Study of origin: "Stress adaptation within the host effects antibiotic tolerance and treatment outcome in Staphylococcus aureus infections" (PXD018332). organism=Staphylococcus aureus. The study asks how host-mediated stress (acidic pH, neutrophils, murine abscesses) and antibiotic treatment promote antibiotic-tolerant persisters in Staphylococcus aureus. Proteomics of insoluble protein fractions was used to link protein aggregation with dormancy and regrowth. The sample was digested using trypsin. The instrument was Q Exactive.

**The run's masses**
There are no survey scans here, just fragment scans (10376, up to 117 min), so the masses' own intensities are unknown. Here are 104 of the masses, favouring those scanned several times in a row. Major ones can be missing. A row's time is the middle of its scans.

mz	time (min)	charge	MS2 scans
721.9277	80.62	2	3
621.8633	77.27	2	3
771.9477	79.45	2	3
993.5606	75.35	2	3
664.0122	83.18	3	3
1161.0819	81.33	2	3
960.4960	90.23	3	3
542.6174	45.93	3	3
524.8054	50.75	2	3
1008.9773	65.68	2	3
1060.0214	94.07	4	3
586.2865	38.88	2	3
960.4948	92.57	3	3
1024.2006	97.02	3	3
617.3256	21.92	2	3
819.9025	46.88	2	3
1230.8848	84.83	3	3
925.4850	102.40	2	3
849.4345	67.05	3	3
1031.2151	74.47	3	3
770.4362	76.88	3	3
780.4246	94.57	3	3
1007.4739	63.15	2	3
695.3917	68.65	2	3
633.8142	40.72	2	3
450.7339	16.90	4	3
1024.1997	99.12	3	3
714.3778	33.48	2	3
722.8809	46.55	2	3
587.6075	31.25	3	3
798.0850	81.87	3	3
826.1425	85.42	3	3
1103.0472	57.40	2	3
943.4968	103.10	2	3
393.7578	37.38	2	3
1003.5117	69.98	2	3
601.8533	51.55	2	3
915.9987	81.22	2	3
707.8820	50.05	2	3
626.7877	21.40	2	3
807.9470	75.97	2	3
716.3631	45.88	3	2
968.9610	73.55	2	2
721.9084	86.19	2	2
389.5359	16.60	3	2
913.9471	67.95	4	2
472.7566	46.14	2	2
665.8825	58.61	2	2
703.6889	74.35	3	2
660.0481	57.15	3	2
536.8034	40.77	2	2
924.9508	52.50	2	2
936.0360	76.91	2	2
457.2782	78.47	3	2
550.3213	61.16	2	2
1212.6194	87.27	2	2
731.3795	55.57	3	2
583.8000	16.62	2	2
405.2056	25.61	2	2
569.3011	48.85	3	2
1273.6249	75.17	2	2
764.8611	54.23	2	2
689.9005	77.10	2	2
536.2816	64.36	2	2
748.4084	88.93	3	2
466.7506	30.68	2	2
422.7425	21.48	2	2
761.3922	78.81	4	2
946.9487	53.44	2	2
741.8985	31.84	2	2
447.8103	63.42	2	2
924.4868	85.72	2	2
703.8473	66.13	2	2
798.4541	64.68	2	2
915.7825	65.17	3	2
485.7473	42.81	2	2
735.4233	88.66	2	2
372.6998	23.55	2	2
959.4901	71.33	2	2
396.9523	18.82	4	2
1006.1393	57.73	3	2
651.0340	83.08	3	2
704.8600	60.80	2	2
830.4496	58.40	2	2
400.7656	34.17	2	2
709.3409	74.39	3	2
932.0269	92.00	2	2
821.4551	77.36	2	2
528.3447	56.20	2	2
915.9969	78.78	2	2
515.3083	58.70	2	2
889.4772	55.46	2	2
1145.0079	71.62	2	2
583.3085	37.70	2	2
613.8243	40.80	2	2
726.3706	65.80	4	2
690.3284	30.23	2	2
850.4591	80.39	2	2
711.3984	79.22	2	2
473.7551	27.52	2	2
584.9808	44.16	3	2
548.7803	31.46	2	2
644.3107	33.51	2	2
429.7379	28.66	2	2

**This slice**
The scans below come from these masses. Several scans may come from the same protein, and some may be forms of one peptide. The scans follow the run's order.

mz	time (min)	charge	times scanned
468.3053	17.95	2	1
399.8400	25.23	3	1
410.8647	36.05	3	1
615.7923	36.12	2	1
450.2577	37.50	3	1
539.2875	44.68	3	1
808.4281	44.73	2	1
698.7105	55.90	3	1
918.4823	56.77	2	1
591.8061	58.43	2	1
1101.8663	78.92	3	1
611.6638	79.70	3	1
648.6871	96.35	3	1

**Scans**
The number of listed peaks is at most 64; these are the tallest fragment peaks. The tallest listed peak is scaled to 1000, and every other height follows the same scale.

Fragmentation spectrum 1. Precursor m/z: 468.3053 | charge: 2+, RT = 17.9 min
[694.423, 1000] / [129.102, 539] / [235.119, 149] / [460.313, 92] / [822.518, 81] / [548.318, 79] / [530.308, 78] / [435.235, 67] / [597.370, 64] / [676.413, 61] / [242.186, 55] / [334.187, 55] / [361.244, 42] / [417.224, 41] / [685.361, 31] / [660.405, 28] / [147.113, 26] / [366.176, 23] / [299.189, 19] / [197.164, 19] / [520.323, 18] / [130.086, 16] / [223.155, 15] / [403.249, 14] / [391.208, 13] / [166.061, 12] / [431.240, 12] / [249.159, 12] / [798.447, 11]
Leading candidate: IKPHVTIK [0.99]
Peak annotations: y1 at 147.113; y3 at 361.244; y4 at 460.313; y5 at 597.370; y5(2+) at 299.189; y6 at 694.423; y7 at 822.518; b2 at 242.186; b6 at 676.413; y1-18 at 129.102; y1-17 at 130.086; y7-17(2+) at 403.249; int PH at 235.119; int PHV at 334.187; int PHVT at 435.235; int PHVTI at 548.318

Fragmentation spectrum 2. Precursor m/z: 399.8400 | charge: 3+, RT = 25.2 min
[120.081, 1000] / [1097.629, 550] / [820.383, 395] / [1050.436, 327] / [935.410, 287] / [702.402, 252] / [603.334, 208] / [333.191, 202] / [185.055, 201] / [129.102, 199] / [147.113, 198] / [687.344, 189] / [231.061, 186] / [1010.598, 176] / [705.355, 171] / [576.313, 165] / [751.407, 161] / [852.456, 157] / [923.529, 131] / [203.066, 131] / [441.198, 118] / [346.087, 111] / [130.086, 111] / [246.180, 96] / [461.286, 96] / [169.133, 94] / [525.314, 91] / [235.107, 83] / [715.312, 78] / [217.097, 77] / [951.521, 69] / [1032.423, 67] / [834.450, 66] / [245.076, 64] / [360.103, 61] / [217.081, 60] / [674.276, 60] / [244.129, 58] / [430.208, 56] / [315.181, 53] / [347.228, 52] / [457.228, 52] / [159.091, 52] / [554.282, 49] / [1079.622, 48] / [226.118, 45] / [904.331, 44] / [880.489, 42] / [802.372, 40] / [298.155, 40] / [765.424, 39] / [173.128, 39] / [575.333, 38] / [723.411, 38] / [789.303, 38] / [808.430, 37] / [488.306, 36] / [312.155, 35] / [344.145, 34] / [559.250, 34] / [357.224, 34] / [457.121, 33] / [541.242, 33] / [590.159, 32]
Leading candidate: FDDDEDKWK [0.99]
Peak annotations: y1 at 147.113; y2 at 333.191; y3 at 461.286; y4 at 576.313; y5 at 705.355; y6 at 820.383; y7 at 935.410; y8 at 1050.436; y1-18 at 129.102; y1-17 at 130.086; y2-18 at 315.181; y5-18 at 687.344; y6-18 at 802.372; y8-18 at 1032.423; a2 at 235.107; int DD-28 at 203.066; int DE-28 at 217.081; int DD at 231.061; int DK at 244.129; int DE at 245.076; int DDD at 346.087; int DDE at 360.103; int DKW at 430.208; int EDKW at 559.250; F immonium at 120.081; W immonium at 159.091

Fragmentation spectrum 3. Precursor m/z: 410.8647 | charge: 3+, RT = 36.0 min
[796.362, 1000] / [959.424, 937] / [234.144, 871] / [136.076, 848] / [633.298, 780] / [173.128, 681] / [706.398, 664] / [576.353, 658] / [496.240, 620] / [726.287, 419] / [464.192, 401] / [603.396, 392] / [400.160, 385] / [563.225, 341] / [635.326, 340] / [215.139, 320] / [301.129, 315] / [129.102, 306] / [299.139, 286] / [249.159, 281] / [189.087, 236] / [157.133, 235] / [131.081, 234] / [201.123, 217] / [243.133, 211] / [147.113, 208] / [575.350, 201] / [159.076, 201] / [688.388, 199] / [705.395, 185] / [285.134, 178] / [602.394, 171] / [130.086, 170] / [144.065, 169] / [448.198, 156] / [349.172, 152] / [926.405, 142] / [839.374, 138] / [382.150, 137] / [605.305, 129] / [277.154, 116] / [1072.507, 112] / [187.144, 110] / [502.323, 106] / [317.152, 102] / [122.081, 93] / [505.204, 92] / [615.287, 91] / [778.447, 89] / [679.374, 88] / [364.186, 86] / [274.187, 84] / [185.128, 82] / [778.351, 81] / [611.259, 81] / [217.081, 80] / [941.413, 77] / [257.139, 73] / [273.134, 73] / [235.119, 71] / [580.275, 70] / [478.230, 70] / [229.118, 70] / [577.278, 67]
Leading candidate: ASLYYHFDSK [0.99]
Peak annotations: y1 at 147.113; y2 at 234.144; y3 at 349.172; y4 at 496.240; y5 at 633.298; y5(2+) at 317.152; y6 at 796.362; y7 at 959.424; y8 at 1072.507; y9(2+) at 580.275; b2 at 159.076; y1-18 at 129.102; y1-17 at 130.086; y4-18 at 478.230; y5-18 at 615.287; y6-18 at 778.351; y7-18 at 941.413; a2 at 131.081; int SLY at 364.186; int HFD at 400.160; int YHF at 448.198; int YYH at 464.192; int YHFD at 563.225; int LYYH at 577.278; int YYHF at 611.259; Y immonium at 136.076

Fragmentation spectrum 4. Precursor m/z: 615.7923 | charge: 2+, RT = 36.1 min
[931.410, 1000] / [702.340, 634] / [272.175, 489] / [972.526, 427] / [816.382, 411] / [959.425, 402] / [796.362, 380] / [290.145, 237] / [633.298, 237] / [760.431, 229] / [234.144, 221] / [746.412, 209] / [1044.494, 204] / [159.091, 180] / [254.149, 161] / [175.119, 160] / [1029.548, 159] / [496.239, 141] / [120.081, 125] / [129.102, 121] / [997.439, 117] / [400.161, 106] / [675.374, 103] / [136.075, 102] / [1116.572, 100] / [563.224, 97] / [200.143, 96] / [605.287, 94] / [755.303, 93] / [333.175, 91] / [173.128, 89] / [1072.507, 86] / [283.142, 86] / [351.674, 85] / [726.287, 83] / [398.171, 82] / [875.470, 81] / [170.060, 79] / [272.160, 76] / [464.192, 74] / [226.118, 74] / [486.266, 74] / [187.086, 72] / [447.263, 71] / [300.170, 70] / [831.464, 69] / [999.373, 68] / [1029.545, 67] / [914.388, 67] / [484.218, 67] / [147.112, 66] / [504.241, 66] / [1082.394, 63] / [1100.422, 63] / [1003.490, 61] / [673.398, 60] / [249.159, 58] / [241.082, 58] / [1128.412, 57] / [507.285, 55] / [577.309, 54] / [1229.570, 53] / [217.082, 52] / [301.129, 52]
Same neutral mass as scan 3, in a different charge state and at about the same time. The peaks in common include scan 3's y1, y2, y4, y5, y6, y7 and y8.
Leading candidate: ASLYYHFDSK [0.99]
Peak annotations: y1 at 147.112; y2 at 234.144; y4 at 496.239; y5 at 633.298; y6 at 796.362; y7 at 959.425; y8 at 1072.507; b3 at 272.160; b8 at 997.439; y1-18 at 129.102; b3-18 at 254.149; int HFD at 400.161; int YYH at 464.192; int YHFD at 563.224; F immonium at 120.081; Y immonium at 136.075

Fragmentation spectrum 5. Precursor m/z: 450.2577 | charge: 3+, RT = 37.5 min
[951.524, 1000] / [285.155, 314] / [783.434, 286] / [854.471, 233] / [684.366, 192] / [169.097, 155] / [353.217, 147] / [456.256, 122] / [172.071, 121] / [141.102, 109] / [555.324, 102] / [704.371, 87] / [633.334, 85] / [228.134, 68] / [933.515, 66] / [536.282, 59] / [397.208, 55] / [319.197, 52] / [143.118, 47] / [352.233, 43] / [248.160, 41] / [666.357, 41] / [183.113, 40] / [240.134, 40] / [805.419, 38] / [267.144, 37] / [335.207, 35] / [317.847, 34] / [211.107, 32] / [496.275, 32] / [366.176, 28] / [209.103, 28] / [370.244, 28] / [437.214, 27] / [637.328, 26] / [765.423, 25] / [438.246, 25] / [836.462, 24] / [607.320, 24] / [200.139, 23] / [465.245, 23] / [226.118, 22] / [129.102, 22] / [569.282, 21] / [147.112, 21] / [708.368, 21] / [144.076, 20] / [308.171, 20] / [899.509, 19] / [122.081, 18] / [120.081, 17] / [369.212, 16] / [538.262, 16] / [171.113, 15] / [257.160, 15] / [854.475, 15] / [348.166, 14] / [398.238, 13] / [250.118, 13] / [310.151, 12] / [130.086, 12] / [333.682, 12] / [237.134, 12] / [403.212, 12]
Leading candidate: INGIPAVEVHATK [0.99]
Peak annotations: y1 at 147.112; y2 at 248.160; y3 at 319.197; y4 at 456.256; y5 at 555.324; y6 at 684.366; y7 at 783.434; y8 at 854.475; y9 at 951.524; b2 at 228.134; b3 at 285.155; b4 at 398.238; y1-18 at 129.102; y1-17 at 130.086; y4-18 at 438.246; y6-18 at 666.357; y6-18(2+) at 333.682; y7-18 at 765.423; y8-18 at 836.462; y9-18 at 933.515; b2-17 at 211.107; b3-18 at 267.144; a2 at 200.139; a3 at 257.160; a4 at 370.244; int PA-28 at 141.102; int GI-28 at 143.118; int NG-28 at 144.076; int PA at 169.097; int GI at 171.113; int NG at 172.071; int HA at 209.103; int VH at 237.134; int VHA at 308.171; int HAT at 310.151; int EVH-18 at 348.166; int EVH at 366.176; int PAVE at 397.208; int EVHA at 437.214; int VEVH at 465.245; int PAVEV at 496.275; int PAVEVH at 633.334

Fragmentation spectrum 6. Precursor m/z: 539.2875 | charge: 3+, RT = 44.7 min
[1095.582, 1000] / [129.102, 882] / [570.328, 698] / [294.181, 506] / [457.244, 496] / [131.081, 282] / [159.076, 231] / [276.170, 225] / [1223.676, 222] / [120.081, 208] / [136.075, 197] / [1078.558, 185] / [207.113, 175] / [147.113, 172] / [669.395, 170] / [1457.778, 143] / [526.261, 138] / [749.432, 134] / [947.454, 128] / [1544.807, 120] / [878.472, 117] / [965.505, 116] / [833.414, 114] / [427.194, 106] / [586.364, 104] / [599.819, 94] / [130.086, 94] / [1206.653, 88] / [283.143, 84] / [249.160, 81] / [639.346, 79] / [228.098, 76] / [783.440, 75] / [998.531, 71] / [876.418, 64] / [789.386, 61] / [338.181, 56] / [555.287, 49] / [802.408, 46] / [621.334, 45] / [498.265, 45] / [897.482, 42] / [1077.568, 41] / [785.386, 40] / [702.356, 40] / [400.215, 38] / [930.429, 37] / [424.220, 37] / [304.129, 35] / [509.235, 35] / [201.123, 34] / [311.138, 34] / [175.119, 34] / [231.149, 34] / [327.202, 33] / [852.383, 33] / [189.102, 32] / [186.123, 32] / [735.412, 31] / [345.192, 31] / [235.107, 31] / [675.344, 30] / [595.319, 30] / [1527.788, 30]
Leading candidate: ASSFKPTNNVIYFK [0.99]
Peak annotations: y1 at 147.113; y2 at 294.181; y3 at 457.244; y4 at 570.328; y5 at 669.395; y6 at 783.440; y7 at 897.482; y8 at 998.531; y9 at 1095.582; y10 at 1223.676; y12 at 1457.778; y13 at 1544.807; b2 at 159.076; b8 at 833.414; b9 at 947.454; y1-18 at 129.102; y1-17 at 130.086; y2-18 at 276.170; y9-18 at 1077.568; y9-17 at 1078.558; y10-17 at 1206.653; y13-17 at 1527.788; b3-18 at 228.098; b9-17 at 930.429; a2 at 131.081; int SF-28 at 207.113; int SF at 235.107; int YF-28 at 283.143; int YF at 311.138; int KPT at 327.202; int IYF at 424.220; int PTNN at 427.194; int PTNNV at 526.261; int PTNNVI at 639.346; F immonium at 120.081; Y immonium at 136.075
Another precursor seems to contribute: LSEYGLQLR (2+), giving y1 at 175.119; b2 at 201.123; y5 at 586.364; y6 at 749.432; y7 at 878.472; y8 at 965.505

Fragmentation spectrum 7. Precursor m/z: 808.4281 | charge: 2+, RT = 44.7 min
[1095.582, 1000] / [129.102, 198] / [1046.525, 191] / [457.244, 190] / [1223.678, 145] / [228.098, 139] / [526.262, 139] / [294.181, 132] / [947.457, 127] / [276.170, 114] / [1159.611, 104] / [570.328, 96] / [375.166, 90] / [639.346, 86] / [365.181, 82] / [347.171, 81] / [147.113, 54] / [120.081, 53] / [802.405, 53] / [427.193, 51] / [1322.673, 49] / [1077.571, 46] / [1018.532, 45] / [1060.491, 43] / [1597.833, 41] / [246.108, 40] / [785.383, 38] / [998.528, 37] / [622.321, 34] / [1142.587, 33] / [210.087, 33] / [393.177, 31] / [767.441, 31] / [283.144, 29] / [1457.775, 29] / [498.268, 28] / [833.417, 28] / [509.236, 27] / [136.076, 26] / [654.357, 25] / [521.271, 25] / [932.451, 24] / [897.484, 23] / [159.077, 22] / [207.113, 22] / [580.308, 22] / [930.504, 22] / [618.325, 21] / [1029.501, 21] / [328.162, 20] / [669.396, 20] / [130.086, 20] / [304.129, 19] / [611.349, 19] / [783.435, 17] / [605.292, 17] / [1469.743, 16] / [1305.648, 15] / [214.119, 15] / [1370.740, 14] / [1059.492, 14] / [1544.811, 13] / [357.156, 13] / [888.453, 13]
Same neutral mass as scan 6, at another charge and at about the same time. Shared peaks include that scan's y5, y6, y7, y8, y9, y10, y12 and y13.
Leading candidate: ASSFKPTNNVIYFK [0.99]
Peak annotations: y1 at 147.113; y2 at 294.181; y3 at 457.244; y4 at 570.328; y5 at 669.396; y6 at 783.435; y7 at 897.484; y8 at 998.528; y9 at 1095.582; y10 at 1223.678; y11 at 1370.740; y12 at 1457.775; y13 at 1544.811; b2 at 159.077; b3 at 246.108; b4 at 393.177; b5 at 521.271; b6 at 618.325; b8 at 833.417; b9 at 947.457; b10 at 1046.525; b11 at 1159.611; b11(2+) at 580.308; b12 at 1322.673; b13 at 1469.743; y1-18 at 129.102; y1-17 at 130.086; y2-18 at 276.170; y9-18 at 1077.571; b3-18 at 228.098; b4-18 at 375.166; b10-17 at 1029.501; b11-17 at 1142.587; b12-17 at 1305.648; a4 at 365.181; a10 at 1018.532; int NV at 214.119; int NNV at 328.162; int PTNN at 427.193; int PTNNV at 526.262; int PTNNVI at 639.346; F immonium at 120.081; Y immonium at 136.076

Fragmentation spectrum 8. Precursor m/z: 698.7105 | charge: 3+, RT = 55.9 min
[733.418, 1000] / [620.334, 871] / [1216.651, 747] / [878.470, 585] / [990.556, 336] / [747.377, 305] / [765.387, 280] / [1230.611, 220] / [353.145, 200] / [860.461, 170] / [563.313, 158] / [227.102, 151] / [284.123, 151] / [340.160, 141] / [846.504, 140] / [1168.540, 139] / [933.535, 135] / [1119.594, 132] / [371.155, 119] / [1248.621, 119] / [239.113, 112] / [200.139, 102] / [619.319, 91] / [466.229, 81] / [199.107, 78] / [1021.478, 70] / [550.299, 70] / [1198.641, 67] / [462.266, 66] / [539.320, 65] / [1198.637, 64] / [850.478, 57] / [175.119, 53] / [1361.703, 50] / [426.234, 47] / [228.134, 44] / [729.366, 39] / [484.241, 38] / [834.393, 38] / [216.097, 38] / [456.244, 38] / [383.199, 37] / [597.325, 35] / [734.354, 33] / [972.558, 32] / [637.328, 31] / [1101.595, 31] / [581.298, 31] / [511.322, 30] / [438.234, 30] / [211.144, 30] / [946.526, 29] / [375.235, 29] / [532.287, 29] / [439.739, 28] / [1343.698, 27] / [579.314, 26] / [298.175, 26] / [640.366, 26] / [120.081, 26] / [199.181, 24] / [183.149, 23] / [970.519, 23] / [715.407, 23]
Leading candidate: THTPLSQLPEGSIIGTSSLR [0.99]
Peak annotations: y1 at 175.119; y3 at 375.235; y4 at 462.266; y5 at 563.313; y6 at 620.334; y7 at 733.418; y8 at 846.504; y9 at 933.535; y10 at 990.556; y11 at 1119.594; y12 at 1216.651; b2 at 239.113; b3 at 340.160; b5 at 550.299; b6 at 637.328; b7 at 765.387; b7(2+) at 383.199; b8 at 878.470; b8(2+) at 439.739; b11(2+) at 581.298; b12 at 1248.621; b13 at 1361.703; y7-18 at 715.407; y11-18 at 1101.595; y12-18 at 1198.641; b5-18 at 532.287; b6-18 at 619.319; b7-18 at 747.377; b12-18 at 1230.611; b13-18 at 1343.698; a8 at 850.478; int PL-28 at 183.149; int TP at 199.107; int PL at 211.144; int SQ at 216.097; int PE at 227.102; int PEG at 284.123; int PLS at 298.175; int PEGS at 371.155; int PLSQ at 426.234; int PEGSI at 484.241; int PLSQL at 539.320; int PEGSII at 597.325

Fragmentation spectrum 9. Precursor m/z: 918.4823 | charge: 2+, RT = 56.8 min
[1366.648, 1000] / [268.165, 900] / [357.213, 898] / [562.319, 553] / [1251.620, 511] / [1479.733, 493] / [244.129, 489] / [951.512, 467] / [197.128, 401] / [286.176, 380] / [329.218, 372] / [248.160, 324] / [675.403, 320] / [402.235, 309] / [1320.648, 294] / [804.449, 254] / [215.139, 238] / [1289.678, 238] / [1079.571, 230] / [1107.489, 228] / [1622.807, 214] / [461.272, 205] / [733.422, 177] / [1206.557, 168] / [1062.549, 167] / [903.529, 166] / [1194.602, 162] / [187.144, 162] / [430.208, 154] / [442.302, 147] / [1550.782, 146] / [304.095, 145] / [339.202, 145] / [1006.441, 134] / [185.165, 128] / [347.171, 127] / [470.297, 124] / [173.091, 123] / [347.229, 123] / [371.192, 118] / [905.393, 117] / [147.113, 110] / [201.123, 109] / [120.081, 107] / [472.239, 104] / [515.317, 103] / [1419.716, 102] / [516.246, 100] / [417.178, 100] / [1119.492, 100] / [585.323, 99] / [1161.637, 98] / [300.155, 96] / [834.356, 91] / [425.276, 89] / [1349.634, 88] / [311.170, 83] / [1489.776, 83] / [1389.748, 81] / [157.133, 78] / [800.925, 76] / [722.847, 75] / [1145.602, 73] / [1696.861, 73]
Leading candidate: FAQTVEEQGIAFIGPTK [0.90]
Peak annotations: y1 at 147.113; y2 at 248.160; y4 at 402.235; y5 at 515.317; y7 at 733.422; y9 at 903.529; y12 at 1289.678; y14 at 1489.776; b3 at 347.171; b4-18 at 430.208; F immonium at 120.081
Another precursor seems to contribute: GMDIVIVTTANTDEEAR (2+), giving b3 at 304.095; b4 at 417.178; b5 at 516.246; y7 at 834.356; y8 at 905.393; y9 at 1006.441; y10 at 1107.489; y11 at 1206.557

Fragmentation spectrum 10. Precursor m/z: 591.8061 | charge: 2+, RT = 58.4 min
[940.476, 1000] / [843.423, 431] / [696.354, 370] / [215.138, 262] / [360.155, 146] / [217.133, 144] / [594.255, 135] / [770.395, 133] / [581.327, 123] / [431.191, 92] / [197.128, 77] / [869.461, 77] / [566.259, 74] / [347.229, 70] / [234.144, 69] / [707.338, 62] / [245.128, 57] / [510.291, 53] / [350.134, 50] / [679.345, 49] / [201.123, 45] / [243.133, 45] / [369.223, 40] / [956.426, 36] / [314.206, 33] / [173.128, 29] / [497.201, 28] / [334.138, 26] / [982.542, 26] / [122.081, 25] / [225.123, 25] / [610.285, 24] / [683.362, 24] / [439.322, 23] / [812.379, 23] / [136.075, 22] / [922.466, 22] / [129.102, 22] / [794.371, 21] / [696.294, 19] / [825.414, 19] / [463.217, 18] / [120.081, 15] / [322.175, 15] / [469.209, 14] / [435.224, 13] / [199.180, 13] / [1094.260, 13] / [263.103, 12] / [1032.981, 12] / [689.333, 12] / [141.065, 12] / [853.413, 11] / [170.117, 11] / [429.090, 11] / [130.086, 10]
Leading candidate: ELPFDAYISK [0.99]
Peak annotations: y2 at 234.144; y3 at 347.229; y4 at 510.291; y5 at 581.327; y6 at 696.354; y7 at 843.423; y8 at 940.476; b2 at 243.133; y1-18 at 129.102; y1-17 at 130.086; y7-18 at 825.414; y8-18 at 922.466; b2-18 at 225.123; b3-18 at 322.175; a2 at 215.138; int IS-28 at 173.128; int IS at 201.123; int PF-28 at 217.133; int PF at 245.128; int FD at 263.103; int FDA at 334.138; int DAY at 350.134; int PFD at 360.155; int PFDA at 431.191; int AYIS at 435.224; int DAYI at 463.217; int FDAY at 497.201; int PFDAY at 594.255; int PFDAYI at 707.338; F immonium at 120.081; Y immonium at 136.075

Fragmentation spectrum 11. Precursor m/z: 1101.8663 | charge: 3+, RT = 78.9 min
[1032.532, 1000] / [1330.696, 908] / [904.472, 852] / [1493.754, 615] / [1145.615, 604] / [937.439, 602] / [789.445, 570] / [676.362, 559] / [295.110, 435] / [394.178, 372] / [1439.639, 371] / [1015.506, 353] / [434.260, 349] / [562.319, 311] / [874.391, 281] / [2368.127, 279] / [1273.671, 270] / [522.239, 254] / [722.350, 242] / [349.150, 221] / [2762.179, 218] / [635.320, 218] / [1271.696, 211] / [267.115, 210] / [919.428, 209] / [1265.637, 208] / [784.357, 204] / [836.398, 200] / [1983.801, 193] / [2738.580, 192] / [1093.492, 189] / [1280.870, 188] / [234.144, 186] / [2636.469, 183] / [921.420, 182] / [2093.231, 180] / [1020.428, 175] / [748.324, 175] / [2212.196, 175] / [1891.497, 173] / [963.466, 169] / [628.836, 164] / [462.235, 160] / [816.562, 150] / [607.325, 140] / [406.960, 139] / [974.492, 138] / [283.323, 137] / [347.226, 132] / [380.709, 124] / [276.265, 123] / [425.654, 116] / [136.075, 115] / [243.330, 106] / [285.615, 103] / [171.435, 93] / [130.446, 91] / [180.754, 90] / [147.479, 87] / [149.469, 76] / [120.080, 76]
Leading candidate: MYVQLSNTPEEFSGNIYGQIQDLNQSLSK [0.99]
Peak annotations: y2 at 234.144; y3 at 347.226; y4 at 434.260; y5 at 562.319; y6 at 676.362; y7 at 789.445; y8 at 904.472; y9 at 1032.532; y10 at 1145.615; y11 at 1273.671; y12 at 1330.696; y13 at 1493.754; b2 at 295.110; b3 at 394.178; b4 at 522.239; b5 at 635.320; b6 at 722.350; b7 at 836.398; b8 at 937.439; b12 at 1439.639; y9-17 at 1015.506; b8-18 at 919.428; a2 at 267.115; a5 at 607.325; int YGQ at 349.150; int IYGQ at 462.235; F immonium at 120.080; Y immonium at 136.075

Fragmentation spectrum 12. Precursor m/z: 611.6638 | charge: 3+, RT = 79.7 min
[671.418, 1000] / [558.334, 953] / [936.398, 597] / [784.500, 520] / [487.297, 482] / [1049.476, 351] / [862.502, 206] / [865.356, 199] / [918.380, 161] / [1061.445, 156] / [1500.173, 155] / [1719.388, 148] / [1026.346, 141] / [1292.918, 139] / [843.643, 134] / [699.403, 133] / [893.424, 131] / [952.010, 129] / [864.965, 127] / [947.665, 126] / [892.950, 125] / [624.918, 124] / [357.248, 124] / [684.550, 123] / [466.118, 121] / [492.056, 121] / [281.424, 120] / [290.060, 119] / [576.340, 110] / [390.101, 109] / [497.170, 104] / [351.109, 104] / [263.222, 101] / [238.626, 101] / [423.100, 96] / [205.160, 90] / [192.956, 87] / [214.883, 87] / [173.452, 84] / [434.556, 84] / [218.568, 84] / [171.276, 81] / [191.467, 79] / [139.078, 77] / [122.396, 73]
Leading candidate: LQTEDYDAIILAAAGLR [0.90]
Peak annotations: y5 at 487.297; y6 at 558.334; y7 at 671.418; y8 at 784.500; b7 at 865.356; b8 at 936.398; b9 at 1049.476; b8-18 at 918.380

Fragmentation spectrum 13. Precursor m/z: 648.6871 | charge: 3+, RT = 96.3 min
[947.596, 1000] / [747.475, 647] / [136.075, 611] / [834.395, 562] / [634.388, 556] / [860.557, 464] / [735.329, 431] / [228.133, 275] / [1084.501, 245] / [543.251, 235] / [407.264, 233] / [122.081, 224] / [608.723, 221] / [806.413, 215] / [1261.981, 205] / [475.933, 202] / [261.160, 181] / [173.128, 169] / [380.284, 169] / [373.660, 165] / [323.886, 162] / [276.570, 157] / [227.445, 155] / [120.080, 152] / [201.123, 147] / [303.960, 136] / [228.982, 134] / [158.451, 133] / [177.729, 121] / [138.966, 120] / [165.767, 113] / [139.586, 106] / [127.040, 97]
Leading candidate: SQFKDEVYSLLNIFLK [0.90]
Peak annotations: y3 at 407.264; y5 at 634.388; y6 at 747.475; y7 at 860.557; y8 at 947.596; b6 at 735.329; b7 at 834.395; b9 at 1084.501; int SL-28 at 173.128; int SL at 201.123; int LN at 228.133; int IF at 261.160; F immonium at 120.080; Y immonium at 136.075

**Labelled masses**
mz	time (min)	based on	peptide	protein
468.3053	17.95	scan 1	IKPHVTIK	SAV1015
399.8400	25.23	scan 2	FDDDEDKWK	SAV1015
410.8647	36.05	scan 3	ASLYYHFDSK	icaR
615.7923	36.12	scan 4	ASLYYHFDSK	icaR
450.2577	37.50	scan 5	INGIPAVEVHATK	SAV1015
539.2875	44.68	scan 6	ASSFKPTNNVIYFK	SAV1015
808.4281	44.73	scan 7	ASSFKPTNNVIYFK	SAV1015
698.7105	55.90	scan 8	THTPLSQLPEGSIIGTSSLR	hemC
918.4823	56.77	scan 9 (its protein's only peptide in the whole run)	FAQTVEEQGIAFIGPTK	Acetyl-CoA carboxylase biotin carboxylase subunit (A0ABD6JHU2) (rests on one peptide)
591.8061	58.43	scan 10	ELPFDAYISK	hemC
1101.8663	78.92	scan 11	MYVQLSNTPEEFSGNIYGQIQDLNQSLSK	icaR
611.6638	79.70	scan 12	LQTEDYDAIILAAAGLR	hemC
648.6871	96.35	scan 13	SQFKDEVYSLLNIFLK	icaR

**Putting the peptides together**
- Scans 1, 2, 5, 6 and 7: 4 peptides of Putative phosphoesterase SAV1015 (SAV1015, Q99V77). These scans cover residues 31-38, 59-85 and 153-161 of its 169 residues.
- Scans 3, 4, 11 and 13: 3 peptides of Biofilm operon icaADBC HTH-type negative transcriptional regulator IcaR (icaR, Q7A2K5). These scans cover residues 35-44, 95-123 and 170-185 of its 186 residues.
- Scans 8, 10 and 12: 3 peptides of Porphobilinogen deaminase (hemC, P64340). These scans cover residues 100-129 and 157-173 of its 308 residues.